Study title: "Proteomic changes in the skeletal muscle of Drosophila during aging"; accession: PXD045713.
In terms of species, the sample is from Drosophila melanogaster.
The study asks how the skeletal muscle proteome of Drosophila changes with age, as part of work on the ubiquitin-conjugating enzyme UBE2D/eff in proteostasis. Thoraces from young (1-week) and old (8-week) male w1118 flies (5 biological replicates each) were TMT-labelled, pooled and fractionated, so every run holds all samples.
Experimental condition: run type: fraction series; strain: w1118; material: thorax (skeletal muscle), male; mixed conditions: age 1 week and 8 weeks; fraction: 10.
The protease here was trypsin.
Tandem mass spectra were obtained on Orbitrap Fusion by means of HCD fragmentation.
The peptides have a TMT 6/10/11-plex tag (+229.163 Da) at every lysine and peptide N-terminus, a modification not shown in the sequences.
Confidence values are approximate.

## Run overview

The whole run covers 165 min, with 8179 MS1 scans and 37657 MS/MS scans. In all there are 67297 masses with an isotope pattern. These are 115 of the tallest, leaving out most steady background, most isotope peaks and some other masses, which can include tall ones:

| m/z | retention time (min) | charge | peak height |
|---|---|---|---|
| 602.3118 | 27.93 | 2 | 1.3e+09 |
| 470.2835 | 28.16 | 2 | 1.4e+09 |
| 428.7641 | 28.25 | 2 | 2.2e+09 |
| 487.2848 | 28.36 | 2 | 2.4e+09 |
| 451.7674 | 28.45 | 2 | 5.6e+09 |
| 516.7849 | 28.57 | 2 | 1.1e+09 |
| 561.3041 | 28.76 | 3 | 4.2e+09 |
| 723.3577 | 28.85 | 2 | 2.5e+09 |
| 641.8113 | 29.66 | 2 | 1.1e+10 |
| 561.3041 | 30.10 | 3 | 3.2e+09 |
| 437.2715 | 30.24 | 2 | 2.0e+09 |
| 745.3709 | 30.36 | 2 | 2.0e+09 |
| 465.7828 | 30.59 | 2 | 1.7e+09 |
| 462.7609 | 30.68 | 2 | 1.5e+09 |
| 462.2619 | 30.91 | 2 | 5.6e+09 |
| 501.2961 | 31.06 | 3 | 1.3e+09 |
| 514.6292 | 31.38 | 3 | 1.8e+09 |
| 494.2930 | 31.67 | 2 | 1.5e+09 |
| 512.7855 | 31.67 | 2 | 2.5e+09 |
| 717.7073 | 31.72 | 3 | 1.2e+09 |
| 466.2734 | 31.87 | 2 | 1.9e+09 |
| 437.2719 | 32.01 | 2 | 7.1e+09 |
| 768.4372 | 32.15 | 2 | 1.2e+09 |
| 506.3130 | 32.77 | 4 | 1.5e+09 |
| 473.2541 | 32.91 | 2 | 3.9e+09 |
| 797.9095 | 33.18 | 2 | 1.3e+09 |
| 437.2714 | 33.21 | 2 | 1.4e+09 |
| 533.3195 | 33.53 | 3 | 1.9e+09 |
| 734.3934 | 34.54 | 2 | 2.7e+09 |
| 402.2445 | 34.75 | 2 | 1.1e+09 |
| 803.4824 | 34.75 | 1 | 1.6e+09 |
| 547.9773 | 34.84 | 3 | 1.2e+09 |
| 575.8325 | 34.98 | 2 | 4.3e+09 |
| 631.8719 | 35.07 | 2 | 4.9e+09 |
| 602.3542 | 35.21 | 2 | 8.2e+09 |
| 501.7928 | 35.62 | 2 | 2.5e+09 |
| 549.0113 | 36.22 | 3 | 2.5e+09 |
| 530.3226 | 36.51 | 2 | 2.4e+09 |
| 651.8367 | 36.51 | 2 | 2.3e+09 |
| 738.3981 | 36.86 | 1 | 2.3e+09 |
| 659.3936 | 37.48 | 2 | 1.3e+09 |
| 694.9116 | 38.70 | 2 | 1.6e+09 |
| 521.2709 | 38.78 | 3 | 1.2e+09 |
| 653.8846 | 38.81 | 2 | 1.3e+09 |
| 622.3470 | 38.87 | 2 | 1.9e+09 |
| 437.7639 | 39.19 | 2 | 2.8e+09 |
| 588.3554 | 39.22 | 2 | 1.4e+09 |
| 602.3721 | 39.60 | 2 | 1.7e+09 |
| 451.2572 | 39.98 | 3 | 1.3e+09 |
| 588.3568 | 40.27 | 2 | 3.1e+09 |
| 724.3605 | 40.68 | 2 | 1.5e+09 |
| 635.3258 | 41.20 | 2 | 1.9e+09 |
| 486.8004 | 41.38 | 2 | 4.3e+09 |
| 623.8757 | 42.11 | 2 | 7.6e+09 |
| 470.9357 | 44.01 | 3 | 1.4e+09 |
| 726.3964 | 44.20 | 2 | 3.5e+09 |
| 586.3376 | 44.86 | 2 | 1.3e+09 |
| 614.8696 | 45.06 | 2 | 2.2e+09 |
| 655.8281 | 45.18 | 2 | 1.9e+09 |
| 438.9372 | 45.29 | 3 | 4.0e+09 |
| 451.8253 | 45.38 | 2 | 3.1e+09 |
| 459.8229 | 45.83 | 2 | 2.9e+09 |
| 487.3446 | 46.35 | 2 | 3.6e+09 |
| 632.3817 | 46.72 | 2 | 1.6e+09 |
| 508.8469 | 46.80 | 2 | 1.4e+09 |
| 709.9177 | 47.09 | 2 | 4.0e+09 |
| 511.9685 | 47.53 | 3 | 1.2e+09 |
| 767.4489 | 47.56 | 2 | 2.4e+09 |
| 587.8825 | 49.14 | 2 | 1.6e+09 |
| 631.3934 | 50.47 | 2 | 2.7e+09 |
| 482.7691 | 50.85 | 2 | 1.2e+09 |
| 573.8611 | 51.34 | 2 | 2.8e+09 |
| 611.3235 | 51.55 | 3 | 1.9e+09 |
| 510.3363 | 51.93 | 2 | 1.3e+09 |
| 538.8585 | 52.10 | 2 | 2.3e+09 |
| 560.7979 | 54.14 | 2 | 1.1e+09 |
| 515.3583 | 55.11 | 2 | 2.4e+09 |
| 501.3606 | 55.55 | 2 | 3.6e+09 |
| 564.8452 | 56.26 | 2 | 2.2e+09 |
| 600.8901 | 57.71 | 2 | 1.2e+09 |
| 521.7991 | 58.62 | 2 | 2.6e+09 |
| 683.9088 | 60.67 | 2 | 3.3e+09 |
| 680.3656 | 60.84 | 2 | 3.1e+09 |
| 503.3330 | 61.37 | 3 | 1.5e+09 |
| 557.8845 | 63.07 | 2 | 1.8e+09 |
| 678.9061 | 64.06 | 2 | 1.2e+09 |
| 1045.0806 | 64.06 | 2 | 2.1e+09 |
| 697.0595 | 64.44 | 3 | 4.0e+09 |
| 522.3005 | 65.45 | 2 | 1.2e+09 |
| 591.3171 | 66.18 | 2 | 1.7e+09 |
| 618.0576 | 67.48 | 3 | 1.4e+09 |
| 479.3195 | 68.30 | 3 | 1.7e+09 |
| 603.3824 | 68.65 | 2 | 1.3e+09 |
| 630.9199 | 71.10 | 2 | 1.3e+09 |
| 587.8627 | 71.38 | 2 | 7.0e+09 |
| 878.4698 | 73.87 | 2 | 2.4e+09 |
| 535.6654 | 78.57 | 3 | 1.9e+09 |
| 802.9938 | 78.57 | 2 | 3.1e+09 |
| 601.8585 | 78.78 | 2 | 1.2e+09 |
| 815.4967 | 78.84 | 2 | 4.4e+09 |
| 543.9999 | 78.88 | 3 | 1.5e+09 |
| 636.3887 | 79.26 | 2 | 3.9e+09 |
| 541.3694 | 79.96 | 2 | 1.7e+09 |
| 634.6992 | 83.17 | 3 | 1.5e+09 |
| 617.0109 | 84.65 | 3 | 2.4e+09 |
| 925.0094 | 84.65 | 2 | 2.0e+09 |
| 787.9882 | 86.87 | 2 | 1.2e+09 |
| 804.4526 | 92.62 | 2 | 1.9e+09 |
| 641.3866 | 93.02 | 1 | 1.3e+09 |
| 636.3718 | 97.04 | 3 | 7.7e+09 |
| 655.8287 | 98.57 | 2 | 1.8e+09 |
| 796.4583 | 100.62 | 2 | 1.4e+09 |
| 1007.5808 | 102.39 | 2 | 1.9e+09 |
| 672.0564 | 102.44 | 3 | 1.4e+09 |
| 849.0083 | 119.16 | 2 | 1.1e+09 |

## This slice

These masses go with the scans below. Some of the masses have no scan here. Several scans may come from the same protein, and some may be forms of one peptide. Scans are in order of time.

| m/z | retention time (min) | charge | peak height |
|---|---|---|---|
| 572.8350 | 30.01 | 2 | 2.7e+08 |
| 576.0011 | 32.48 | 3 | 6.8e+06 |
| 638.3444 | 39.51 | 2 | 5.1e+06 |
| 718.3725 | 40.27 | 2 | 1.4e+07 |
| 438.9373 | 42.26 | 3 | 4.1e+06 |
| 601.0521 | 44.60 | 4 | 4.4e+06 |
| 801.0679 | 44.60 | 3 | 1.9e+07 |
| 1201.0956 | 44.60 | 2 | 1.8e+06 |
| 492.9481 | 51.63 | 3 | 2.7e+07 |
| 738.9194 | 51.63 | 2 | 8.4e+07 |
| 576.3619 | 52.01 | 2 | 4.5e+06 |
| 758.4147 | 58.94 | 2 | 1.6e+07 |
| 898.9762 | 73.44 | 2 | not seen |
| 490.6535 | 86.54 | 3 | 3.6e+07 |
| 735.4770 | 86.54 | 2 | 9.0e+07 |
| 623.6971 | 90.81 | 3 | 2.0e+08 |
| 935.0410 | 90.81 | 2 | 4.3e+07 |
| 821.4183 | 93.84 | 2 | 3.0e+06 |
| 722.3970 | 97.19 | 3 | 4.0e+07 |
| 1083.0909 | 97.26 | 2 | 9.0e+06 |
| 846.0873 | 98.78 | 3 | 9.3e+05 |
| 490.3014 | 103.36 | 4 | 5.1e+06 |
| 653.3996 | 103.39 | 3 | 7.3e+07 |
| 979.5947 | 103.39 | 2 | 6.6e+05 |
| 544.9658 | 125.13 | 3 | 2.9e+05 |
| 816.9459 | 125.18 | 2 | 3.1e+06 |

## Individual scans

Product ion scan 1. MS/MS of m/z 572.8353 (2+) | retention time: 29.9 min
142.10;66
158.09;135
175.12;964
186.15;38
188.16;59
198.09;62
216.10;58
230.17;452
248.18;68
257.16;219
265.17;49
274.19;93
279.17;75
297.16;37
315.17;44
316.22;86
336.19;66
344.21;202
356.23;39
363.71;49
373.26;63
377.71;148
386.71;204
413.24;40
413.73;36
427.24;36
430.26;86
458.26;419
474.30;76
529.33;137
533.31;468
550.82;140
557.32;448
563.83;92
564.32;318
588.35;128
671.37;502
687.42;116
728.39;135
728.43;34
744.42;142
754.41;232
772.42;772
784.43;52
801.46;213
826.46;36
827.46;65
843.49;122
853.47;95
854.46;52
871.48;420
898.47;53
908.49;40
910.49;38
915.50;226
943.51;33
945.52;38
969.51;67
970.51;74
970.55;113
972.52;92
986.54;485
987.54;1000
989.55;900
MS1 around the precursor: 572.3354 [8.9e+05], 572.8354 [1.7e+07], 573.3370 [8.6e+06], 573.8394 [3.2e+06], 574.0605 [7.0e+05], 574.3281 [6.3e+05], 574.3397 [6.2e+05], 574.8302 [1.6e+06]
Interpreted peaks: 175.12 [y1 +R] | 274.19 [y2 +V] | 373.26 [y3 +V] | 474.30 [y4 +T] | 588.35 [y5 +N] | 687.42 [y6 +V] | 801.46 [y7 +N] | 344.21 [b1 +N] | 458.26 [b2 +N] | 557.32 [b3 +V] | 671.37 [b4 +N] | 772.42 [b5 +T] | 871.48 [b6 +V] | 970.55 [b7 +V] | 158.09 [y1-NH3] | 257.16 [y2-NH3] | 356.23 [y3-NH3] | 784.43 [y7-NH3] | 754.41 [b5-H2O] | 853.47 [b6-H2O] | 854.46 [b6-NH3] | 316.22 [a1] | 430.26 [a2] | 529.33 [a3] | 744.42 [a5] | 843.49 [a6] | 563.83 [parent-H2O^2] | 564.32 [parent-NH3^2] | 198.09 [int(NT-H2O)] | 216.10 [int(NT)] | 297.16 [int(VNT-H2O)] | 315.17 [int(VNT)] | 230.17 [tag ion]
Shortlist:
  NNVNTVVR	0.99
From: PRL-1 phosphatase (PRL-1, O61722)

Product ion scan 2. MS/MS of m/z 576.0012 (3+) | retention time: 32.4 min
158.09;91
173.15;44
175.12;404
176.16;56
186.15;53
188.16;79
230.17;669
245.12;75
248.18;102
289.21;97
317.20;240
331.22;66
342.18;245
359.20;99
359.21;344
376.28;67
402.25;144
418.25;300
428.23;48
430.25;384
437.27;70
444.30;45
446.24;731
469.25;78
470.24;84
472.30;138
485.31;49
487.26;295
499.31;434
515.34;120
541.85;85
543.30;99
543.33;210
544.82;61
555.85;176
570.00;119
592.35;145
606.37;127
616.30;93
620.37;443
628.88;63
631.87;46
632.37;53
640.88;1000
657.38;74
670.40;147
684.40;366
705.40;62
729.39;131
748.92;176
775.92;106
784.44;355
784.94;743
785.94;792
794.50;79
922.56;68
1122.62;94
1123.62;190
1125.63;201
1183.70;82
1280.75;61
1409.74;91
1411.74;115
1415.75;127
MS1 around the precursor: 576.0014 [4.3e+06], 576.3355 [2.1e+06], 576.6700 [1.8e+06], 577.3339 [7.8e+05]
Interpreted peaks: 175.12 [y1 +R] | 359.20 [y3 +PS] | 487.26 [y4 +Q] | 616.30 [y5 +E] | 729.39 [y6 +L] | 1183.70 [y8 +PK] | 592.35 [y8^2] | 1280.75 [y9 +P] | 640.88 [y9^2] | 705.40 [y10^2 +E] | 317.20 [b1 +S] | 446.24 [b2 +E] | 543.30 [b3 +P] | 499.31 [b5^2 +PK] | 555.85 [b6^2 +L] | 620.37 [b7^2 +E] | 684.40 [b8^2 +Q] | 158.09 [y1-NH3] | 245.12 [y2-NH3] | 342.18 [y3-NH3] | 469.25 [y4-H2O] | 470.24 [y4-NH3] | 631.87 [y9-H2O^2] | 632.37 [y9-NH3^2] | 428.23 [b2-H2O] | 289.21 [a1] | 418.25 [a2] | 570.00 [parent-H2O^3] | 794.50 [int(PPKLE)] | 922.56 [int(PPKLEQ)] | 230.17 [tag ion]
Shortlist:
  SEPPKLEQPSR	0.99
From: Sterile20-like kinase, isoform B (Slik, Q9W179)

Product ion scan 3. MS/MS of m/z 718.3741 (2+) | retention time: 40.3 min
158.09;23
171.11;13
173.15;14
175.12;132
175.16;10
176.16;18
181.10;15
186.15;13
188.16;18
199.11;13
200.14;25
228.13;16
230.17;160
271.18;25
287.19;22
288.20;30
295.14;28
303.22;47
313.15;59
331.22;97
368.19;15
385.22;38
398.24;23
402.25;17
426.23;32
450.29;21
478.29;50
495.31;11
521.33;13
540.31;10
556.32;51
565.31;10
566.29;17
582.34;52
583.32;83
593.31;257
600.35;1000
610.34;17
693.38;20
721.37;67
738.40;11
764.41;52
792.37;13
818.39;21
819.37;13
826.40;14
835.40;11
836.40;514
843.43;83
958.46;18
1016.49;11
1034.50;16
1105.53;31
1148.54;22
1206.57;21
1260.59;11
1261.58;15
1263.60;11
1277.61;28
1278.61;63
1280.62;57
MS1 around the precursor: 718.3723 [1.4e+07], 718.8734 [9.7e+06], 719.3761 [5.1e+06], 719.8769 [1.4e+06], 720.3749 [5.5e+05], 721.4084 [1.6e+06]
Interpreted peaks: 175.12 [y1 +R] | 288.20 [y2 +L] | 402.25 [y3 +N] | 600.35 [y5 +PT] | 843.43 [y7 +QD] | 958.46 [y8 +D] | 1105.53 [y9 +F] | 331.22 [b1 +T] | 478.29 [b2 +F] | 593.31 [b3 +D] | 721.37 [b4 +Q] | 836.40 [b5 +D] | 1034.50 [b7 +PT] | 1148.54 [b8 +N] | 158.09 [y1-NH3] | 271.18 [y2-NH3] | 385.22 [y3-NH3] | 582.34 [y5-H2O] | 583.32 [y5-NH3] | 826.40 [y7-NH3] | 818.39 [b5-H2O] | 819.37 [b5-NH3] | 1016.49 [b7-H2O] | 303.22 [a1] | 450.29 [a2] | 693.38 [a4] | 171.11 [int(PT-CO)] | 181.10 [int(PT-H2O)] | 199.11 [int(PT)] | 200.14 [int(NL-CO)] | 228.13 [int(NL)] | 295.14 [int(PTN-H2O)] | 313.15 [int(PTN)] | 426.23 [int(PTNL)] | 230.17 [tag ion]
Shortlist:
  TFDQDPTNLR	0.99
From: Uncharacterized protein, isoform K (CG6448, M9PDE6)

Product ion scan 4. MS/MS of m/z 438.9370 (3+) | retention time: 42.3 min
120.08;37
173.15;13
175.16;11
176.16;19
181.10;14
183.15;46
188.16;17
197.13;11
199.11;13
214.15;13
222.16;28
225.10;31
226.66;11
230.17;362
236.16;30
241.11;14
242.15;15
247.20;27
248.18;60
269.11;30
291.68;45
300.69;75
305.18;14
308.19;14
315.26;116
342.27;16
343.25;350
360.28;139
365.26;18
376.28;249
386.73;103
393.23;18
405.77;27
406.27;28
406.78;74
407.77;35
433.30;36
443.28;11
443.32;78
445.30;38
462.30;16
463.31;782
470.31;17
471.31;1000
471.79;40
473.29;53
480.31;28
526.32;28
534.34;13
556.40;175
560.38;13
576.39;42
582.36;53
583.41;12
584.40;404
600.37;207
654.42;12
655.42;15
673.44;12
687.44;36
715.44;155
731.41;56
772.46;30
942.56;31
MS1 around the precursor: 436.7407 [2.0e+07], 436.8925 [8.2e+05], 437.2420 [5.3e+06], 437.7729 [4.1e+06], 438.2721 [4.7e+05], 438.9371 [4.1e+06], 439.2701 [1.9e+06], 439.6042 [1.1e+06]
Interpreted peaks: 376.28 [y1 +K] | 463.31 [y2 +S] | 600.37 [y3 +H] | 300.69 [y3^2] | 731.41 [y4 +M] | 343.25 [b1 +I] | 471.31 [b2 +Q] | 584.40 [b3 +I] | 715.44 [b4 +M] | 445.30 [y2-H2O] | 582.36 [y3-H2O] | 291.68 [y3-H2O^2] | 315.26 [a1] | 443.32 [a2] | 556.40 [a3] | 687.44 [a4] | 214.15 [int(QI-CO)] | 225.10 [int(HS)] | 241.11 [int(MH-CO)] | 242.15 [int(QI)] | 269.11 [int(MH)] | 230.17 [tag ion]
Shortlist:
  IQIMHSK	0.99
From: Spermine synthase, isoform D (Sms, X2JGL7)

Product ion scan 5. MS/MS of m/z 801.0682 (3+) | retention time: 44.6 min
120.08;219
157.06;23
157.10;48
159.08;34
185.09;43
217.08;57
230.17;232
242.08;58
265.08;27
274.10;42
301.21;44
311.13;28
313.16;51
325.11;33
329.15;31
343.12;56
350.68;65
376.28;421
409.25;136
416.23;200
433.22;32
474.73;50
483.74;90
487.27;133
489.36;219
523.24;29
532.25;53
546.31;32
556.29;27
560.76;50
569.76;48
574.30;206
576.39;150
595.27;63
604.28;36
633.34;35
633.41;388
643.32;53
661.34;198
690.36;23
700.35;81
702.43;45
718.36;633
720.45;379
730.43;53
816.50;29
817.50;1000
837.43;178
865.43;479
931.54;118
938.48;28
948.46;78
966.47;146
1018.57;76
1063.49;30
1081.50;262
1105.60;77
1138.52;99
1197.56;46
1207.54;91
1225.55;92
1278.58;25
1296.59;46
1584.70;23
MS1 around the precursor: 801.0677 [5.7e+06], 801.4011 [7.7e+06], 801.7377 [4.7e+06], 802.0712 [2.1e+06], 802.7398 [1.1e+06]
Interpreted peaks: 376.28 [y1 +K] | 489.36 [y2 +L] | 576.39 [y3 +S] | 633.41 [y4 +G] | 720.45 [y5 +S] | 817.50 [y6 +P] | 409.25 [y6^2] | 931.54 [y7 +N] | 1018.57 [y8 +S] | 1105.60 [y9 +S] | 301.21 [b1 +A] | 416.23 [b2 +D] | 487.27 [b3 +A] | 574.30 [b4 +S] | 661.34 [b5 +S] | 718.36 [b6 +G] | 865.43 [b7 +F] | 966.47 [b8 +T] | 1081.50 [b9 +D] | 1138.52 [b10 +G] | 1225.55 [b11 +S] | 1296.59 [b12 +A] | 1584.70 [b15 +SSN] | 702.43 [y5-H2O] | 556.29 [b4-H2O] | 643.32 [b5-H2O] | 700.35 [b6-H2O] | 948.46 [b8-H2O] | 1063.49 [b9-H2O] | 1207.54 [b11-H2O] | 1278.58 [b12-H2O] | 546.31 [a4] | 633.34 [a5] | 690.36 [a6] | 837.43 [a7] | 938.48 [a8] | 1197.56 [a11] | 157.10 [int(PS-CO)] | 159.08 [int(AS)] | 185.09 [int(PS)] | 217.08 [int(TD)] | 274.10 [int(DAS)] | 329.15 [int(PSGS)] | 120.08 [imm(F)] | 230.17 [tag ion]
Shortlist:
  ADASSGFTDGSASSNPSGSLK	0.99
From: Viking, isoform A (vkg, Q9VMV5)

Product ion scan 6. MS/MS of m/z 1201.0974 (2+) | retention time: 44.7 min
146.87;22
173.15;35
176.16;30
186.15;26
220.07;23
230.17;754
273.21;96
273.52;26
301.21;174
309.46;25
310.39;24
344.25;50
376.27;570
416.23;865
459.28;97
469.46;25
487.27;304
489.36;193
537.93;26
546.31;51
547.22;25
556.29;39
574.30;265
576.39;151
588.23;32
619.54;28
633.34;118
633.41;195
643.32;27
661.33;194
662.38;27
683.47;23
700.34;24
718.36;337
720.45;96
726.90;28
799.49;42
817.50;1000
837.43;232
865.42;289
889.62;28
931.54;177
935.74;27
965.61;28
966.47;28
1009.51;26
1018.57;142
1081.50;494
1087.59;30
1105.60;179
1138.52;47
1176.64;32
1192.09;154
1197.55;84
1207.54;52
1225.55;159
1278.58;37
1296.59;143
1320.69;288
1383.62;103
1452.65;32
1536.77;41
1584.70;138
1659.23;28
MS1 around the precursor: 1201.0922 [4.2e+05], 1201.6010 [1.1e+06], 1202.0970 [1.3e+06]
Same neutral mass as scan 5, at another charge and at about the same time. Shared peaks include that scan's y2, y3, y4, y5, y6, y7, y8 and y9.
Interpreted peaks: 376.27 [y1 +K] | 489.36 [y2 +L] | 576.39 [y3 +S] | 633.41 [y4 +G] | 720.45 [y5 +S] | 817.50 [y6 +P] | 931.54 [y7 +N] | 1018.57 [y8 +S] | 1105.60 [y9 +S] | 1176.64 [y10 +A] | 1320.69 [y12 +GS] | 1536.77 [y14 +TD] | 301.21 [b1 +A] | 416.23 [b2 +D] | 487.27 [b3 +A] | 574.30 [b4 +S] | 661.33 [b5 +S] | 718.36 [b6 +G] | 865.42 [b7 +F] | 966.47 [b8 +T] | 1081.50 [b9 +D] | 1138.52 [b10 +G] | 1225.55 [b11 +S] | 1296.59 [b12 +A] | 1383.62 [b13 +S] | 1584.70 [b15 +SN] | 799.49 [y6-H2O] | 1087.59 [y9-H2O] | 556.29 [b4-H2O] | 643.32 [b5-H2O] | 700.34 [b6-H2O] | 1207.54 [b11-H2O] | 1278.58 [b12-H2O] | 1452.65 [b14-H2O] | 273.21 [a1] | 459.28 [a3] | 546.31 [a4] | 633.34 [a5] | 837.43 [a7] | 1197.55 [a11] | 1192.09 [parent-H2O^2] | 230.17 [tag ion]
Shortlist:
  ADASSGFTDGSASSNPSGSLK	0.99
From: Viking, isoform A (vkg, Q9VMV5)

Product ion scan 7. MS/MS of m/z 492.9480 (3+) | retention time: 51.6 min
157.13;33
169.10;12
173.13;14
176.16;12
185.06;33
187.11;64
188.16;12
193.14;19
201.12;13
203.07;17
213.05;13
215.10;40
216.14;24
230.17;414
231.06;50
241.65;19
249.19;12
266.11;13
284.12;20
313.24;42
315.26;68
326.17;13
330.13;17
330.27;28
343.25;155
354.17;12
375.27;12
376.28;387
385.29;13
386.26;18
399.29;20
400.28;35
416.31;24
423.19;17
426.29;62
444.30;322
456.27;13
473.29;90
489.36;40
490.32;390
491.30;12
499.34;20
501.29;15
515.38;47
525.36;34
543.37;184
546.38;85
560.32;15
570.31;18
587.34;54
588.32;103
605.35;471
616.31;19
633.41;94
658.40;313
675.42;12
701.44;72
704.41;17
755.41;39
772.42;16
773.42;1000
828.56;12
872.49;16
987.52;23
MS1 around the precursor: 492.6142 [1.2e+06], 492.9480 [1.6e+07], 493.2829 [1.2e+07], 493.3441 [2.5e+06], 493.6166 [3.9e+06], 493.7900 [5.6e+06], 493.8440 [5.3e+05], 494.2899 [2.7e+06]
Interpreted peaks: 376.28 [y1 +K] | 490.32 [y2 +N] | 605.35 [y3 +D] | 704.41 [y4 +V] | 343.25 [b1 +L] | 444.30 [b2 +T] | 543.37 [b3 +V] | 658.40 [b4 +D] | 773.42 [b5 +D] | 872.49 [b6 +V] | 987.52 [b7 +D] | 473.29 [y2-NH3] | 587.34 [y3-H2O] | 588.32 [y3-NH3] | 426.29 [b2-H2O] | 525.36 [b3-H2O] | 755.41 [b5-H2O] | 315.26 [a1] | 416.31 [a2] | 515.38 [a3] | 173.13 [int(TV-CO)] | 187.11 [int(VD-CO)] | 201.12 [int(TV)] | 203.07 [int(DD-CO)] | 215.10 [int(VD)] | 231.06 [int(DD)] | 330.13 [int(VDD)] | 230.17 [tag ion]
Shortlist:
  LTVDDVDNK	0.99
From: Laminin subunit alpha (LanA, Q00174)

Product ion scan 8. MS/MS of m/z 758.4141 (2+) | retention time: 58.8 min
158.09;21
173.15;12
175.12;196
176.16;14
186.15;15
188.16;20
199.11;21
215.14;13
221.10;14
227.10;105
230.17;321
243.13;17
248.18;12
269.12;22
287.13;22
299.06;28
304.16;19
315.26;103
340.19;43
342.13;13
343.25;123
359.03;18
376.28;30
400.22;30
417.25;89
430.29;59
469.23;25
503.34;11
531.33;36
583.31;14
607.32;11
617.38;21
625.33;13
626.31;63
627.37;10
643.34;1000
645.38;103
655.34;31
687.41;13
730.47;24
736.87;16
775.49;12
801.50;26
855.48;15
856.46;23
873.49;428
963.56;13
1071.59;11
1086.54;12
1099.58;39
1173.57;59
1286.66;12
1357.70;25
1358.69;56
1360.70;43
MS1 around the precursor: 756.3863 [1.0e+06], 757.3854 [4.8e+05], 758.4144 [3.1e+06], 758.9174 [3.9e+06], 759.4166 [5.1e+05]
Interpreted peaks: 175.12 [y1 +R] | 304.16 [y2 +E] | 417.25 [y3 +I] | 643.34 [y5 +PE] | 1086.54 [y9] | 1173.57 [y10 +S] | 343.25 [b1 +I] | 430.29 [b2 +S] | 531.33 [b3 +T] | 645.38 [b4 +N] | 873.49 [b6 +LD] | 1099.58 [b8 +PE] | 158.09 [y1-NH3] | 287.13 [y2-NH3] | 400.22 [y3-NH3] | 625.33 [y5-H2O] | 626.31 [y5-NH3] | 627.37 [b4-H2O] | 855.48 [b6-H2O] | 856.46 [b6-NH3] | 315.26 [a1] | 503.34 [a3] | 617.38 [a4] | 1071.59 [a8] | 199.11 [int(PE-CO)] | 215.14 [int(EI-CO)] | 227.10 [int(PE)] | 243.13 [int(EI)] | 340.19 [int(PEI)] | 342.13 [int(DPE)] | 469.23 [int(PEIE)] | 230.17 [tag ion]
Shortlist:
  ISTNLDPEIER	0.99
From: Sterile20-like kinase, isoform B (Slik, Q9W179)

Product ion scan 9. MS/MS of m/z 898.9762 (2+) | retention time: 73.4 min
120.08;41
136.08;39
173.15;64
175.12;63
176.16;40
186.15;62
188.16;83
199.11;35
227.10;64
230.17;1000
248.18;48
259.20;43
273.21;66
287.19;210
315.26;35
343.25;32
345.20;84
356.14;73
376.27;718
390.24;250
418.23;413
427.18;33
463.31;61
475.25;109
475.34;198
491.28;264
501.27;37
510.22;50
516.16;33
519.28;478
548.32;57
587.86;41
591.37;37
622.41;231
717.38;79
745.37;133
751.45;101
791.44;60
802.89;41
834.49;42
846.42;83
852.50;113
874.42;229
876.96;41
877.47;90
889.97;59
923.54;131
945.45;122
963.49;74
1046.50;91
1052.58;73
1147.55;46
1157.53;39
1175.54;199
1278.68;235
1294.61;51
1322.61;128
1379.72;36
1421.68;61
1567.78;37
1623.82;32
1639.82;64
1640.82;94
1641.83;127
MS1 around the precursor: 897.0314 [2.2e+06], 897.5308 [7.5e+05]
Interpreted peaks: 376.27 [y1 +K] | 475.34 [y2 +V] | 622.41 [y3 +F] | 751.45 [y4 +E] | 852.50 [y5 +T] | 923.54 [y6 +A] | 1052.58 [y7 +E] | 1278.68 [y9 +PE] | 1379.72 [y10 +T] | 287.19 [b1 +G] | 418.23 [b2 +M] | 519.28 [b3 +T] | 745.37 [b5 +PE] | 874.42 [b6 +E] | 945.45 [b7 +A] | 1046.50 [b8 +T] | 1175.54 [b9 +E] | 1322.61 [b10 +F] | 1421.68 [b11 +V] | 834.49 [y5-H2O] | 501.27 [b3-H2O] | 1157.53 [b9-H2O] | 259.20 [a1] | 390.24 [a2] | 491.28 [a3] | 717.38 [a5] | 846.42 [a6] | 1147.55 [a9] | 1294.61 [a10] | 889.97 [parent-H2O^2] | 199.11 [int(TP)] | 227.10 [int(PE)] | 356.14 [int(PEE)] | 427.18 [int(PEEA)] | 120.08 [imm(F)] | 230.17 [tag ion]
Shortlist:
  GMTPEEATEFVK	0.99
From: SD19268p (Dmel\CG8778, A1Z934)

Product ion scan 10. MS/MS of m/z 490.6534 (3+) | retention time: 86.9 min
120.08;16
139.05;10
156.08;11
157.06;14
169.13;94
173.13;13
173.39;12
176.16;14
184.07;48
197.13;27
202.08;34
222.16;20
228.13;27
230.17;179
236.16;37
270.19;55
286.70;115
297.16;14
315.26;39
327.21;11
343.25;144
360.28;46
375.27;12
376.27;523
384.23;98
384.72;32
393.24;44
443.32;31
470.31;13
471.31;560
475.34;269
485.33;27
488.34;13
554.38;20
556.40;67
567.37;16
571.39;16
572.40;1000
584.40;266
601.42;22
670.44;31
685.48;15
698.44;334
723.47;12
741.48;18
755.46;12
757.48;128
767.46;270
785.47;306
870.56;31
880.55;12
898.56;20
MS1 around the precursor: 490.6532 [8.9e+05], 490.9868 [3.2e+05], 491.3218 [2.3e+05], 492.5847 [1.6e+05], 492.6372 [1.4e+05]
Interpreted peaks: 376.27 [y1 +K] | 475.34 [y2 +V] | 572.40 [y3 +P] | 286.70 [y3^2] | 685.48 [y4 +L] | 343.25 [b1 +L] | 471.31 [b2 +Q] | 584.40 [b3 +I] | 698.44 [b4 +N] | 785.47 [b5 +S] | 898.56 [b6 +L] | 554.38 [y3-H2O] | 567.37 [b3-NH3] | 767.46 [b5-H2O] | 880.55 [b6-H2O] | 315.26 [a1] | 443.32 [a2] | 556.40 [a3] | 670.44 [a4] | 757.48 [a5] | 870.56 [a6] | 169.13 [int(PV-CO)] | 184.07 [int(NS-H2O)] | 197.13 [int(PV)] | 202.08 [int(NS)] | 228.13 [int(IN)] | 230.17 [tag ion]
Shortlist:
  LQINSLPVK	0.99
From: Laminin subunit alpha (LanA, Q00174)

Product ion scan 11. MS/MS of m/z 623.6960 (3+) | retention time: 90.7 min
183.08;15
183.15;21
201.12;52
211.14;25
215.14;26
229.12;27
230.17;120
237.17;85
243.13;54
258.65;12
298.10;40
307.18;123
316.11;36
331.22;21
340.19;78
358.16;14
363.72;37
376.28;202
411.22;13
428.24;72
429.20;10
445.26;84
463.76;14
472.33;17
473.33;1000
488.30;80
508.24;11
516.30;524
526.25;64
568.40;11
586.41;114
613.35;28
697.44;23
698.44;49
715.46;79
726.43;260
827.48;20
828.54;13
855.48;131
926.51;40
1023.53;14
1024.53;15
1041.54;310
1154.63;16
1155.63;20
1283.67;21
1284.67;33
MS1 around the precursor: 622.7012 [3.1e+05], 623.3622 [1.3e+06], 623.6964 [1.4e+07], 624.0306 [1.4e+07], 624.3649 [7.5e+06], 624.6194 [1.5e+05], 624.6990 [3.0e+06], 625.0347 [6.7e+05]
Interpreted peaks: 376.28 [y1 +K] | 473.33 [y2 +P] | 237.17 [y2^2] | 586.41 [y3 +L] | 715.46 [y4 +E] | 828.54 [y5 +L] | 331.22 [b1 +T] | 445.26 [b2 +N] | 516.30 [b3 +A] | 613.35 [b4 +P] | 726.43 [b5 +L] | 855.48 [b6 +E] | 926.51 [b7 +A] | 1041.54 [b8 +D] | 1154.63 [b9 +L] | 1283.67 [b10 +E] | 568.40 [y3-H2O] | 697.44 [y4-H2O] | 1023.53 [b8-H2O] | 488.30 [a3] | 698.44 [a5] | 827.48 [a6] | 183.15 [int(PL-CO)] | 201.12 [int(DL-CO)] | 211.14 [int(PL)] | 215.14 [int(LE-CO)] | 229.12 [int(DL)] | 243.13 [int(LE)] | 298.10 [int(EAD-H2O)] | 316.11 [int(EAD)] | 340.19 [int(PLE)] | 358.16 [int(DLE)] | 411.22 [int(APLE)] | 429.20 [int(LEAD)] | 526.25 [int(PLEAD)] | 230.17 [tag ion] | 1024.53 [b8-H2O iso1] | 1155.63 [b9 iso1]
Shortlist:
  TNAPLEADLELPK	0.99
From: Laminin subunit alpha (LanA, Q00174)

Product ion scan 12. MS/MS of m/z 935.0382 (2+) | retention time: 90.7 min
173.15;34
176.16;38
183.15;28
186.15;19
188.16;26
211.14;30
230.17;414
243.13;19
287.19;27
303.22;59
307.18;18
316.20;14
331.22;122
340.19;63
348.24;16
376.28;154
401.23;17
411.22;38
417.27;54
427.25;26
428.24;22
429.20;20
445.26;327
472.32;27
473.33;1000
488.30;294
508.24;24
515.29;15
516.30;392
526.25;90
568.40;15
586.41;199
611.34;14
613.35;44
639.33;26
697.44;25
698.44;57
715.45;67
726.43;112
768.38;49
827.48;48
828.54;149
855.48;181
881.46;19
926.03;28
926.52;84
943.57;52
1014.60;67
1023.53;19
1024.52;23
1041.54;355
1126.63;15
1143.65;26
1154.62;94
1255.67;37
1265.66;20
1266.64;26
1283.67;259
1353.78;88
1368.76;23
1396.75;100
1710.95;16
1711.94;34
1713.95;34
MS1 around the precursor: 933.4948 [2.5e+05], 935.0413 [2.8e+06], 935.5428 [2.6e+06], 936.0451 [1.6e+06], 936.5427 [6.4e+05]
The same neutral mass as scan 11, at another charge and at about the same time. The peaks in common include that scan's b8, b9, b10, y1, y2, y3, y4 and y5.
Interpreted peaks: 376.28 [y1 +K] | 473.33 [y2 +P] | 586.41 [y3 +L] | 715.45 [y4 +E] | 828.54 [y5 +L] | 943.57 [y6 +D] | 1014.60 [y7 +A] | 1143.65 [y8 +E] | 1353.78 [y10 +PL] | 331.22 [b1 +T] | 445.26 [b2 +N] | 516.30 [b3 +A] | 613.35 [b4 +P] | 726.43 [b5 +L] | 855.48 [b6 +E] | 926.52 [b7 +A] | 1041.54 [b8 +D] | 1154.62 [b9 +L] | 1283.67 [b10 +E] | 1396.75 [b11 +L] | 568.40 [y3-H2O] | 697.44 [y4-H2O] | 427.25 [b2-H2O] | 1023.53 [b8-H2O] | 1024.52 [b8-NH3] | 1265.66 [b10-H2O] | 1266.64 [b10-NH3] | 303.22 [a1] | 417.27 [a2] | 488.30 [a3] | 698.44 [a5] | 827.48 [a6] | 1126.63 [a9] | 1255.67 [a10] | 1368.76 [a11] | 926.03 [parent-H2O^2] | 183.15 [int(PL-CO)] | 211.14 [int(PL)] | 243.13 [int(LE)] | 340.19 [int(PLE)] | 411.22 [int(APLE)] | 429.20 [int(LEAD)] | 526.25 [int(PLEAD)] | 639.33 [int(PLEADL)] | 230.17 [tag ion]
Shortlist:
  TNAPLEADLELPK	0.99
From: Laminin subunit alpha (LanA, Q00174)

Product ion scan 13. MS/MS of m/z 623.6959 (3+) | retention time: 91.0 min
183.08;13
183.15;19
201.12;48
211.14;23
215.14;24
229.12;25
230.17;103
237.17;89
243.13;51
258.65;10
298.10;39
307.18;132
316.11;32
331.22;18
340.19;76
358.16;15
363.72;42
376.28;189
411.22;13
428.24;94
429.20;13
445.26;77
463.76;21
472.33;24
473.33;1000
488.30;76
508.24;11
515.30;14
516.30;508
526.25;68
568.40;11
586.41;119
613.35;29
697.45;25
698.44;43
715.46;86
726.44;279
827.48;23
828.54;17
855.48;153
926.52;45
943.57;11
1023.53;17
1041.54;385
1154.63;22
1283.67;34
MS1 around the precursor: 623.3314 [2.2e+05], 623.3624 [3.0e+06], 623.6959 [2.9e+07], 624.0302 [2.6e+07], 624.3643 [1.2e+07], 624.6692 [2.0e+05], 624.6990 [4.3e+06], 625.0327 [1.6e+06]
Same precursor as scan 11 and at about the same time. The peaks in common include scan 11's b9, b10, y1, y2, y2^2, y3, y4 and y5.
Interpreted peaks: 376.28 [y1 +K] | 473.33 [y2 +P] | 237.17 [y2^2] | 586.41 [y3 +L] | 715.46 [y4 +E] | 828.54 [y5 +L] | 943.57 [y6 +D] | 331.22 [b1 +T] | 445.26 [b2 +N] | 516.30 [b3 +A] | 613.35 [b4 +P] | 726.44 [b5 +L] | 855.48 [b6 +E] | 926.52 [b7 +A] | 1041.54 [b8 +D] | 1154.63 [b9 +L] | 1283.67 [b10 +E] | 568.40 [y3-H2O] | 697.45 [y4-H2O] | 1023.53 [b8-H2O] | 488.30 [a3] | 698.44 [a5] | 827.48 [a6] | 183.15 [int(PL-CO)] | 201.12 [int(DL-CO)] | 211.14 [int(PL)] | 215.14 [int(LE-CO)] | 229.12 [int(DL)] | 243.13 [int(LE)] | 298.10 [int(EAD-H2O)] | 316.11 [int(EAD)] | 340.19 [int(PLE)] | 358.16 [int(DLE)] | 411.22 [int(APLE)] | 429.20 [int(LEAD)] | 526.25 [int(PLEAD)] | 230.17 [tag ion]
Shortlist:
  TNAPLEADLELPK	0.99
From: Laminin subunit alpha (LanA, Q00174)

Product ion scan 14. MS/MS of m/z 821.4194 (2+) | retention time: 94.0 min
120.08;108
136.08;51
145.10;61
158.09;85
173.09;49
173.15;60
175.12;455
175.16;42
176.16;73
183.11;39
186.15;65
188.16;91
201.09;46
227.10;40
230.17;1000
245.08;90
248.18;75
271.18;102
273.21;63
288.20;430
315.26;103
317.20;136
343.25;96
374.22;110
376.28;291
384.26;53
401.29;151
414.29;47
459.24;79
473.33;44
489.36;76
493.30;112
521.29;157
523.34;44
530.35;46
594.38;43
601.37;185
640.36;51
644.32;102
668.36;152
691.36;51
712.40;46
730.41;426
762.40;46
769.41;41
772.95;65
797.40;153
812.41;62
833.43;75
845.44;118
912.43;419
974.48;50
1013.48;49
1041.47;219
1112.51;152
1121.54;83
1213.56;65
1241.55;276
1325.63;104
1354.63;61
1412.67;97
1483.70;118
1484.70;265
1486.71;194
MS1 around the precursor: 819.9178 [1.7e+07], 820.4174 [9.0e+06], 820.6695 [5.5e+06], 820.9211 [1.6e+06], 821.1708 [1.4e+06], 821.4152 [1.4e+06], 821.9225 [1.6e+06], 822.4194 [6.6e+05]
Interpreted peaks: 175.12 [y1 +R] | 288.20 [y2 +L] | 401.29 [y3 +L] | 601.37 [y5 +AE] | 730.41 [y6 +E] | 845.44 [y7 +D] | 974.48 [y8 +E] | 1121.54 [y9 +F] | 1325.63 [y11 +GF] | 317.20 [b1 +S] | 374.22 [b2 +G] | 521.29 [b3 +F] | 668.36 [b4 +F] | 797.40 [b5 +E] | 912.43 [b6 +D] | 1041.47 [b7 +E] | 1112.51 [b8 +A] | 1241.55 [b9 +E] | 1354.63 [b10 +L] | 158.09 [y1-NH3] | 271.18 [y2-NH3] | 384.26 [y3-NH3] | 712.40 [y6-H2O] | 493.30 [a3] | 640.36 [a4] | 769.41 [a5] | 1013.48 [a7] | 1213.56 [a9] | 812.41 [parent-H2O^2] | 173.09 [int(EA-CO)] | 201.09 [int(EA)] | 245.08 [int(ED)] | 120.08 [imm(F)] | 230.17 [tag ion]
Shortlist:
  SGFFEDEAELLR	0.99
From: Aspartyl beta-hydroxylase, isoform H (Asph, A0A0B4K7C1)

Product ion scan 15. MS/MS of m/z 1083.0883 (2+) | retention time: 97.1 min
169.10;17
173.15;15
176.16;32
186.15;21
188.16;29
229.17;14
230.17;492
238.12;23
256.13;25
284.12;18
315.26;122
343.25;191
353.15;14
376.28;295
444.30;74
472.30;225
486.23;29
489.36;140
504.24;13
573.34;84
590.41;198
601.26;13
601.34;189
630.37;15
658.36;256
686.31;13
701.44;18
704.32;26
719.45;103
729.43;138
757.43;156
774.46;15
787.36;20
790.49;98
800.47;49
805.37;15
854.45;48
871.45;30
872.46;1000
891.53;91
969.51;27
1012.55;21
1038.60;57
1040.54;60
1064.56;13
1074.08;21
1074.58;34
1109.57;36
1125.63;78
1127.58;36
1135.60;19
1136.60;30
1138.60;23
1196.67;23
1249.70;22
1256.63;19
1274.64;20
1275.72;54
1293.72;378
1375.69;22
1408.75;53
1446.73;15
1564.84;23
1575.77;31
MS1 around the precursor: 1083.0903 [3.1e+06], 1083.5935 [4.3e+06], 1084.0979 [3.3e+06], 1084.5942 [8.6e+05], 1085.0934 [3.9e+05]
Interpreted peaks: 376.28 [y1 +K] | 489.36 [y2 +L] | 590.41 [y3 +T] | 719.45 [y4 +E] | 790.49 [y5 +A] | 891.53 [y6 +T] | 1038.60 [y7 +F] | 1125.63 [y8 +S] | 1196.67 [y9 +A] | 1293.72 [y10 +P] | 1408.75 [y11 +D] | 1564.84 [y13 +GV] | 343.25 [b1 +L] | 472.30 [b2 +E] | 601.34 [b3 +E] | 658.36 [b4 +G] | 757.43 [b5 +V] | 872.46 [b6 +D] | 969.51 [b7 +P] | 1040.54 [b8 +A] | 1127.58 [b9 +S] | 1274.64 [b10 +F] | 1375.69 [b11 +T] | 1446.73 [b12 +A] | 1575.77 [b13 +E] | 701.44 [y4-H2O] | 1275.72 [y10-H2O] | 854.45 [b6-H2O] | 1109.57 [b9-H2O] | 1256.63 [b10-H2O] | 315.26 [a1] | 444.30 [a2] | 573.34 [a3] | 630.37 [a4] | 729.43 [a5] | 1012.55 [a8] | 1074.08 [parent-H2O^2] | 1074.58 [parent-NH3^2] | 169.10 [int(PA)] | 238.12 [int(PAS-H2O)] | 256.13 [int(PAS)] | 284.12 [int(DPA)] | 504.24 [int(PASFT)] | 230.17 [tag ion]
Shortlist:
  LEEGVDPASFTAETLK	0.99
From: Medium-chain acyl-CoA ligase ACSF2, mitochondrial (Acsf2, Q9VMR6)

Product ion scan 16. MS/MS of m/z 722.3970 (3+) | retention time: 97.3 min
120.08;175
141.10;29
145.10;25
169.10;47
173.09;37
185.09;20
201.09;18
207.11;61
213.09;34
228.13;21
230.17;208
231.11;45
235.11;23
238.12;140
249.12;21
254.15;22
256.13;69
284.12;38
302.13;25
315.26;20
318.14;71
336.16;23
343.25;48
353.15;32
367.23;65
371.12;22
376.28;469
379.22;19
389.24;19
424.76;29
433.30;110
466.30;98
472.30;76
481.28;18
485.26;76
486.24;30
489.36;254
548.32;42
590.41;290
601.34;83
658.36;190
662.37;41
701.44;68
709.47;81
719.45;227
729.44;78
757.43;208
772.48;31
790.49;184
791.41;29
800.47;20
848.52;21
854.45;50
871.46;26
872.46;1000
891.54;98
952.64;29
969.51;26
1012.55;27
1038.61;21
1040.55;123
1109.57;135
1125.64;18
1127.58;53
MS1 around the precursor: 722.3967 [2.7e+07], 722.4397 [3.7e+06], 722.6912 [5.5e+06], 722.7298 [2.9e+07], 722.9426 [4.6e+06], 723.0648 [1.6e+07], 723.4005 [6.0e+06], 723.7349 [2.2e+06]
The same neutral mass as scan 15, at another charge and at about the same time. Shared peaks include scan 15's y1, y2, y3, y4, y5, y6, y7 and y8.
Interpreted peaks: 376.28 [y1 +K] | 489.36 [y2 +L] | 590.41 [y3 +T] | 719.45 [y4 +E] | 790.49 [y5 +A] | 891.54 [y6 +T] | 1038.61 [y7 +F] | 1125.64 [y8 +S] | 343.25 [b1 +L] | 472.30 [b2 +E] | 601.34 [b3 +E] | 658.36 [b4 +G] | 757.43 [b5 +V] | 872.46 [b6 +D] | 969.51 [b7 +P] | 1040.55 [b8 +A] | 1127.58 [b9 +S] | 701.44 [y4-H2O] | 772.48 [y5-H2O] | 854.45 [b6-H2O] | 1109.57 [b9-H2O] | 315.26 [a1] | 729.44 [a5] | 1012.55 [a8] | 141.10 [int(PA-CO)] | 145.10 [int(TA-CO)] | 169.10 [int(PA)] | 173.09 [int(TA)] | 185.09 [int(DP-CO)] | 201.09 [int(AE)] | 207.11 [int(SF-CO)] | 213.09 [int(DP)] | 231.11 [int(FT-H2O)] | 235.11 [int(SF)] | 238.12 [int(PAS-H2O)] | 249.12 [int(FT)] | 256.13 [int(PAS)] | 284.12 [int(DPA)] | 302.13 [int(TAE)] | 318.14 [int(SFT-H2O)] | 336.16 [int(SFT)] | 120.08 [imm(F)] | 230.17 [tag ion]
Shortlist:
  LEEGVDPASFTAETLK	0.99
From: Medium-chain acyl-CoA ligase ACSF2, mitochondrial (Acsf2, Q9VMR6)

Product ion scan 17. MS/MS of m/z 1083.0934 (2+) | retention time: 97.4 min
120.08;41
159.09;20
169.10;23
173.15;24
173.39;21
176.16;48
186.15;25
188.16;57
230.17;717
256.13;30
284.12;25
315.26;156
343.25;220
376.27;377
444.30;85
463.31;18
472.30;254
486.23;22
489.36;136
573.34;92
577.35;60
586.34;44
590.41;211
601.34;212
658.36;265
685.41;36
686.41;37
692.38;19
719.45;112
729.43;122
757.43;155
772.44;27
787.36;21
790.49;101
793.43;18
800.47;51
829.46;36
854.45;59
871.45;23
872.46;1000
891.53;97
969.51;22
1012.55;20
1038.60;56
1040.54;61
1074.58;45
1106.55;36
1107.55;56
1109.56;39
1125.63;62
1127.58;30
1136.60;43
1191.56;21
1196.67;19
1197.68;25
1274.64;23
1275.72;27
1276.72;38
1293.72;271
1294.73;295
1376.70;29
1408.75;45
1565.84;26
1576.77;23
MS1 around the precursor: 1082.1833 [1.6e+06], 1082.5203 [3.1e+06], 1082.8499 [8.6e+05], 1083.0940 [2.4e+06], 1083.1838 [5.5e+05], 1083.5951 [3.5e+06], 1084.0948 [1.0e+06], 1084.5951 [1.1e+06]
Same neutral mass as scan 16, in a different charge state and at about the same time. Shared peaks include that scan's y1, y2, y3, y4, y5, y6, y7 and y8.
Interpreted peaks: 376.27 [y1 +K] | 489.36 [y2 +L] | 590.41 [y3 +T] | 719.45 [y4 +E] | 790.49 [y5 +A] | 891.53 [y6 +T] | 1038.60 [y7 +F] | 1125.63 [y8 +S] | 1196.67 [y9 +A] | 1293.72 [y10 +P] | 1408.75 [y11 +D] | 343.25 [b1 +L] | 472.30 [b2 +E] | 601.34 [b3 +E] | 658.36 [b4 +G] | 757.43 [b5 +V] | 872.46 [b6 +D] | 969.51 [b7 +P] | 1040.54 [b8 +A] | 1127.58 [b9 +S] | 1274.64 [b10 +F] | 1275.72 [y10-H2O] | 854.45 [b6-H2O] | 1109.56 [b9-H2O] | 315.26 [a1] | 444.30 [a2] | 573.34 [a3] | 729.43 [a5] | 1012.55 [a8] | 1074.58 [parent-NH3^2] | 169.10 [int(PA)] | 256.13 [int(PAS)] | 284.12 [int(DPA)] | 120.08 [imm(F)] | 230.17 [tag ion] | 1197.68 [y9 iso1] | 1276.72 [y10-H2O iso1] | 1294.73 [y10 iso1]
Shortlist:
  LEEGVDPASFTAETLK	0.99
From: Medium-chain acyl-CoA ligase ACSF2, mitochondrial (Acsf2, Q9VMR6)

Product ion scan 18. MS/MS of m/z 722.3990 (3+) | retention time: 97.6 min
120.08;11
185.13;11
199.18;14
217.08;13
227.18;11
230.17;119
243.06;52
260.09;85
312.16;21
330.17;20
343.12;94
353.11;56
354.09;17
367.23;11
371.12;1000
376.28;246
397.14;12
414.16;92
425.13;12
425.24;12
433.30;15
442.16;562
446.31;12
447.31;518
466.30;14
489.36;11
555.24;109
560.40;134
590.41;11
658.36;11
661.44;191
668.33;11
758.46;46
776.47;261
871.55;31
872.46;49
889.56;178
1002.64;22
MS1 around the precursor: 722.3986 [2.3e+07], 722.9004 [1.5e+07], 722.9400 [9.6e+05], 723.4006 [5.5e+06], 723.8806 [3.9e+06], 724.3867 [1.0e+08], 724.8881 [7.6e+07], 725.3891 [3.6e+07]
Same neutral mass as scan 17, in a different charge state and at about the same time. Shared peaks include scan 17's b4, b6, y1, y2 and y3.
Interpreted peaks: 376.28 [y1 +K] | 489.36 [y2 +L] | 590.41 [y3 +T] | 658.36 [b4] | 872.46 [b6 +VD] | 120.08 [imm(F)] | 230.17 [tag ion]
Shortlist:
  LEEGVDPASFTAETLK	0.90
From: Medium-chain acyl-CoA ligase ACSF2, mitochondrial (Acsf2, Q9VMR6)

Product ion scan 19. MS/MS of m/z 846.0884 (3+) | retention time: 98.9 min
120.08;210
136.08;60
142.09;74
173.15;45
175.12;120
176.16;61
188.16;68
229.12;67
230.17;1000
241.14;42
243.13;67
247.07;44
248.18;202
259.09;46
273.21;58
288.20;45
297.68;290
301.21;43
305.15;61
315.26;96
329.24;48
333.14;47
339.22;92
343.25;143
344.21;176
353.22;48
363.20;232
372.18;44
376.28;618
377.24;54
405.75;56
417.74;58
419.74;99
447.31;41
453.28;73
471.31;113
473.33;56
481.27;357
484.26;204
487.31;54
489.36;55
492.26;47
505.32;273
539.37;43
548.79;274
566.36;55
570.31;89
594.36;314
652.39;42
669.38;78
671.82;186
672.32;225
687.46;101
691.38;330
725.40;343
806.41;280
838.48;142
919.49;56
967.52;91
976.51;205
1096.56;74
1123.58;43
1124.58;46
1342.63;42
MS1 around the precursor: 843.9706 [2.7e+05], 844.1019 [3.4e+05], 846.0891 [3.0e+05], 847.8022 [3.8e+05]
Interpreted peaks: 376.28 [y1 +K] | 505.32 [y2 +E] | 691.38 [y4 +GE] | 806.41 [y5 +D] | 919.49 [y6 +L] | 976.51 [y7 +G] | 1123.58 [y8 +F] | 344.21 [b1 +N] | 481.27 [b2 +H] | 241.14 [b2^2] | 594.36 [b3 +L] | 297.68 [b3^2] | 725.40 [b4 +M] | 363.20 [b4^2] | 838.48 [b5 +L] | 419.74 [b5^2] | 967.52 [b6 +E] | 484.26 [b6^2] | 1096.56 [b7 +E] | 548.79 [b7^2] | 1342.63 [b9 +MD] | 671.82 [b9^2] | 487.31 [y2-H2O] | 453.28 [a2] | 566.36 [a3] | 229.12 [int(LD)] | 243.13 [int(LE)] | 247.07 [int(MD)] | 259.09 [int(EE)] | 372.18 [int(LEE)] | 120.08 [imm(F)] | 230.17 [tag ion] | 672.32 [b9^2 iso1] | 1124.58 [y8 iso1]
Shortlist:
  NHLMLEEMDAFGLDGEEK	0.99
From: Cubilin homolog (Cubn, Q9W332)

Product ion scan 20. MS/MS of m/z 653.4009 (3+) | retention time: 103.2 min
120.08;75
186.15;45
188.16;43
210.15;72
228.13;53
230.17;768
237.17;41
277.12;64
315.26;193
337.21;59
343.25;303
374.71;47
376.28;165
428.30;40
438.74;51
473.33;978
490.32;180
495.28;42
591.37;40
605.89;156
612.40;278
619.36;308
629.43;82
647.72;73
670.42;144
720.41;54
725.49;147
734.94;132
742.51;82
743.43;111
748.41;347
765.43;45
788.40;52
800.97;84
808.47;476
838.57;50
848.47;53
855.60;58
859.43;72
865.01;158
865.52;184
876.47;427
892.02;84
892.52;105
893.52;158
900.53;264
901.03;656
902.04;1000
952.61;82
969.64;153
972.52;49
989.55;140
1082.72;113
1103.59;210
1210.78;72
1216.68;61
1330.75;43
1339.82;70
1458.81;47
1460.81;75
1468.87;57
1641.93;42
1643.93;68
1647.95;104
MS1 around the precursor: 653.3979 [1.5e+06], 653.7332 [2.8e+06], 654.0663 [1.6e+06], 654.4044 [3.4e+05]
Interpreted peaks: 376.28 [y1 +K] | 473.33 [y2 +P] | 237.17 [y2^2] | 629.43 [y3 +R] | 742.51 [y4 +L] | 855.60 [y5 +L] | 428.30 [y5^2] | 969.64 [y6 +N] | 1082.72 [y7 +L] | 1210.78 [y8 +Q] | 605.89 [y8^2] | 1339.82 [y9 +E] | 670.42 [y9^2] | 1468.87 [y10 +E] | 734.94 [y10^2] | 808.47 [y11^2 +F] | 343.25 [b1 +L] | 490.32 [b2 +F] | 619.36 [b3 +E] | 748.41 [b4 +E] | 876.47 [b5 +Q] | 989.55 [b6 +L] | 1103.59 [b7 +N] | 1216.68 [b8 +L] | 743.43 [b10^2 +LR] | 612.40 [y3-NH3] | 725.49 [y4-NH3] | 838.57 [y5-NH3] | 952.61 [y6-NH3] | 859.43 [b5-NH3] | 972.52 [b6-NH3] | 315.26 [a1] | 591.37 [a3] | 720.41 [a4] | 848.47 [a5] | 647.72 [parent-NH3^3] | 228.13 [int(LN)] | 277.12 [int(FE)] | 120.08 [imm(F)] | 230.17 [tag ion]
Shortlist:
  LFEEQLNLLRPK	0.99
From: Spermine synthase, isoform D (Sms, X2JGL7)

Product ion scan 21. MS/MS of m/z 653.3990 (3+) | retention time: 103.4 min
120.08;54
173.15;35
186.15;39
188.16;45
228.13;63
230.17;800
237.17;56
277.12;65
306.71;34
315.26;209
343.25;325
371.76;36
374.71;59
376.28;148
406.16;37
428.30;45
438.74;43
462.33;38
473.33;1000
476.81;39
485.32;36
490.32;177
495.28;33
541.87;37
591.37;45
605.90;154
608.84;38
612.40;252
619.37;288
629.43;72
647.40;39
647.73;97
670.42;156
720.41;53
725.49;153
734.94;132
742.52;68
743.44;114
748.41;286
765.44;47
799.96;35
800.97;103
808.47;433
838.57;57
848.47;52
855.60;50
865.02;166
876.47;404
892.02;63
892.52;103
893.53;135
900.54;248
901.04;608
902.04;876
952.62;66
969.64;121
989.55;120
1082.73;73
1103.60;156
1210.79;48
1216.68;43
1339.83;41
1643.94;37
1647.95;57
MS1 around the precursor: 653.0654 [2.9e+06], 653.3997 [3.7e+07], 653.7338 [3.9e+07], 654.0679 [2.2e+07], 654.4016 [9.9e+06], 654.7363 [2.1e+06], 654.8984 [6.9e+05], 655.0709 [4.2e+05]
The same precursor as scan 20 and at about the same time. Recurring here: that scan's y6, y7, y8, y8^2, y9, y9^2, y10^2 and y11^2.
Interpreted peaks: 376.28 [y1 +K] | 473.33 [y2 +P] | 237.17 [y2^2] | 629.43 [y3 +R] | 742.52 [y4 +L] | 371.76 [y4^2] | 855.60 [y5 +L] | 428.30 [y5^2] | 969.64 [y6 +N] | 485.32 [y6^2] | 1082.73 [y7 +L] | 541.87 [y7^2] | 1210.79 [y8 +Q] | 605.90 [y8^2] | 1339.83 [y9 +E] | 670.42 [y9^2] | 734.94 [y10^2 +E] | 808.47 [y11^2 +F] | 343.25 [b1 +L] | 490.32 [b2 +F] | 619.37 [b3 +E] | 748.41 [b4 +E] | 876.47 [b5 +Q] | 989.55 [b6 +L] | 1103.60 [b7 +N] | 1216.68 [b8 +L] | 743.44 [b10^2 +LR] | 612.40 [y3-NH3] | 306.71 [y3-NH3^2] | 725.49 [y4-NH3] | 838.57 [y5-NH3] | 952.62 [y6-NH3] | 476.81 [y6-NH3^2] | 799.96 [y11-NH3^2] | 315.26 [a1] | 462.33 [a2] | 591.37 [a3] | 720.41 [a4] | 848.47 [a5] | 647.40 [parent-H2O^3] | 647.73 [parent-NH3^3] | 228.13 [int(LN)] | 277.12 [int(FE)] | 406.16 [int(FEE)] | 120.08 [imm(F)] | 230.17 [tag ion]
Shortlist:
  LFEEQLNLLRPK	0.99
From: Spermine synthase, isoform D (Sms, X2JGL7)

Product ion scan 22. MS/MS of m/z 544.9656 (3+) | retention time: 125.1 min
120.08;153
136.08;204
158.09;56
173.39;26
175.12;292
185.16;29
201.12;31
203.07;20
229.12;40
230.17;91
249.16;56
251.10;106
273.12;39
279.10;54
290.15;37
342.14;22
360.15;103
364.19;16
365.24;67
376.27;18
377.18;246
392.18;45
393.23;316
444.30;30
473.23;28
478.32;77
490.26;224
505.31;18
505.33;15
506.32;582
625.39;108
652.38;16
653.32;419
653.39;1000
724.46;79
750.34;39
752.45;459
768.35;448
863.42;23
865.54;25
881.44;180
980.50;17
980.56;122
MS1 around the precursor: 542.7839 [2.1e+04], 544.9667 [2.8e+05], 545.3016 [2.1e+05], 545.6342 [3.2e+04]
Interpreted peaks: 175.12 [y1 +R] | 290.15 [y2 +D] | 377.18 [y3 +S] | 490.26 [y4 +I] | 653.32 [y5 +Y] | 768.35 [y6 +D] | 881.44 [y7 +I] | 980.50 [y8 +V] | 393.23 [b1 +Y] | 506.32 [b2 +I] | 653.39 [b3 +F] | 752.45 [b4 +V] | 865.54 [b5 +I] | 980.56 [b6 +D] | 158.09 [y1-NH3] | 273.12 [y2-NH3] | 360.15 [y3-NH3] | 473.23 [y4-NH3] | 750.34 [y6-H2O] | 863.42 [y7-H2O] | 365.24 [a1] | 478.32 [a2] | 625.39 [a3] | 724.46 [a4] | 201.12 [int(IS)] | 203.07 [int(SD)] | 229.12 [int(ID)] | 251.10 [int(DY-CO)] | 279.10 [int(DY)] | 364.19 [int(YIS)] | 392.18 [int(IDY)] | 120.08 [imm(F)] | 136.08 [imm(Y)] | 230.17 [tag ion]
Shortlist:
  YIFVIDYISDR	0.99
From: Laminin subunit alpha (LanA, Q00174)

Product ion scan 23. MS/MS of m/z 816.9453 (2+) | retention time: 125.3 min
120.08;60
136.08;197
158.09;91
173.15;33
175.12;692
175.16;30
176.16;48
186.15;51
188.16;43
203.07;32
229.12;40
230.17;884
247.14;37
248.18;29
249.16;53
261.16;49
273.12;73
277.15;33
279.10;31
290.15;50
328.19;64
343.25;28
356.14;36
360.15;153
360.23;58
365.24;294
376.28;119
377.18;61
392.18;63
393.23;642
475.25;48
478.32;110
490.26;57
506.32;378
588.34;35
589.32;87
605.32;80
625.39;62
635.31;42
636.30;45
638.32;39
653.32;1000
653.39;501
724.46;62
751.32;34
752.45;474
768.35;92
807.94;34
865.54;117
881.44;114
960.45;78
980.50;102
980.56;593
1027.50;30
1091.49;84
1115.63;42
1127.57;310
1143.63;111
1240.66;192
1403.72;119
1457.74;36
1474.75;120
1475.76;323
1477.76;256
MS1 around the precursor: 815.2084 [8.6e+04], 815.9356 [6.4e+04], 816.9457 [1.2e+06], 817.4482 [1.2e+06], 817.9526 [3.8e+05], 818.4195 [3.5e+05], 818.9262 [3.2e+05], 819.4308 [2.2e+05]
Same neutral mass as scan 22, at another charge and at about the same time. Recurring here: that scan's y1, y2, y3, y4, y5, y6, y7 and y8.
Interpreted peaks: 175.12 [y1 +R] | 290.15 [y2 +D] | 377.18 [y3 +S] | 490.26 [y4 +I] | 653.32 [y5 +Y] | 768.35 [y6 +D] | 881.44 [y7 +I] | 980.50 [y8 +V] | 1127.57 [y9 +F] | 1240.66 [y10 +I] | 393.23 [b1 +Y] | 506.32 [b2 +I] | 653.39 [b3 +F] | 752.45 [b4 +V] | 865.54 [b5 +I] | 980.56 [b6 +D] | 1143.63 [b7 +Y] | 158.09 [y1-NH3] | 273.12 [y2-NH3] | 360.15 [y3-NH3] | 635.31 [y5-H2O] | 636.30 [y5-NH3] | 751.32 [y6-NH3] | 365.24 [a1] | 478.32 [a2] | 625.39 [a3] | 724.46 [a4] | 1115.63 [a7] | 807.94 [parent-H2O^2] | 203.07 [int(SD)] | 229.12 [int(ID)] | 247.14 [int(FV)] | 249.16 [int(YI-CO)] | 261.16 [int(IF)] | 277.15 [int(YI)] | 279.10 [int(DY)] | 328.19 [int(VID)] | 360.23 [int(IFV)] | 392.18 [int(IDY)] | 475.25 [int(FVID)] | 120.08 [imm(F)] | 136.08 [imm(Y)] | 230.17 [tag ion]
Shortlist:
  YIFVIDYISDR	0.99
From: Laminin subunit alpha (LanA, Q00174)

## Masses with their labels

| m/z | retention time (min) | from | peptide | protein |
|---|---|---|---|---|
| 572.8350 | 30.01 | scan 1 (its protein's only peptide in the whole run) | NNVNTVVR | PRL-1 (rests on one peptide) |
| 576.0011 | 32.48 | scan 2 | SEPPKLEQPSR | Slik |
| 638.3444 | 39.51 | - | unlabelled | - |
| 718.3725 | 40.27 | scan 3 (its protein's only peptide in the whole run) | TFDQDPTNLR | Uncharacterized protein, isoform K (M9PDE6) (rests on one peptide) |
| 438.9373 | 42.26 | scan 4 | IQIMHSK | Sms |
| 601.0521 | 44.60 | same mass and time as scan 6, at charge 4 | ADASSGFTDGSASSNPSGSLK | vkg |
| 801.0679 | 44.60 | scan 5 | ADASSGFTDGSASSNPSGSLK | vkg |
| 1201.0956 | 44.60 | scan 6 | ADASSGFTDGSASSNPSGSLK | vkg |
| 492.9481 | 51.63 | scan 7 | LTVDDVDNK | LanA |
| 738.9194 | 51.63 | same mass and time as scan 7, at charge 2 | LTVDDVDNK | LanA |
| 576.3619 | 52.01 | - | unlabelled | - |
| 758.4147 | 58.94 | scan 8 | ISTNLDPEIER | Slik |
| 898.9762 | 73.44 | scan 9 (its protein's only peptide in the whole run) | GMTPEEATEFVK | SD19268p (A1Z934) (rests on one peptide) |
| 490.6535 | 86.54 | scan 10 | LQINSLPVK | LanA |
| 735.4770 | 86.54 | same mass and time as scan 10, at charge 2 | LQINSLPVK | LanA |
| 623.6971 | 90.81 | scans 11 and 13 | TNAPLEADLELPK | LanA |
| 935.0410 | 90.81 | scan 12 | TNAPLEADLELPK | LanA |
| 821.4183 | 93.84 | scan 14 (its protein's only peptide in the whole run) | SGFFEDEAELLR | Asph (rests on one peptide) |
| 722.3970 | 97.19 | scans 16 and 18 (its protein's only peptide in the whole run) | LEEGVDPASFTAETLK | Acsf2 (rests on one peptide) |
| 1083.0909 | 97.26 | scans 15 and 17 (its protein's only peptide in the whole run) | LEEGVDPASFTAETLK | Acsf2 (rests on one peptide) |
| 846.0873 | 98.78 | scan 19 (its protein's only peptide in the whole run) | NHLMLEEMDAFGLDGEEK | Cubn (rests on one peptide) |
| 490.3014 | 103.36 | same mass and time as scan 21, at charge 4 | LFEEQLNLLRPK | Sms |
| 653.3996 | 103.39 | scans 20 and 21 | LFEEQLNLLRPK | Sms |
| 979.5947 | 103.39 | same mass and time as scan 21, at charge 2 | LFEEQLNLLRPK | Sms |
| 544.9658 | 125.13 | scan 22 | YIFVIDYISDR | LanA |
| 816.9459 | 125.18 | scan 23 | YIFVIDYISDR | LanA |

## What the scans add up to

- Scans 2 and 8: 2 peptides of Sterile20-like kinase, isoform B (Slik, Q9W179). These scans cover residues 253-263 and 1198-1208 of its 1703 residues.
- Scans 4, 20 and 21: 2 peptides of Spermine synthase, isoform D (Sms, X2JGL7). These scans cover residues 155-161 and 331-342 of its 458 residues.
- Scans 7, 10, 11, 12, 13, 22 and 23: 4 peptides of Laminin subunit alpha (LanA, Q00174). These scans cover residues 1063-1073, 2984-2996, 3148-3156 and 3360-3368 of its 3712 residues.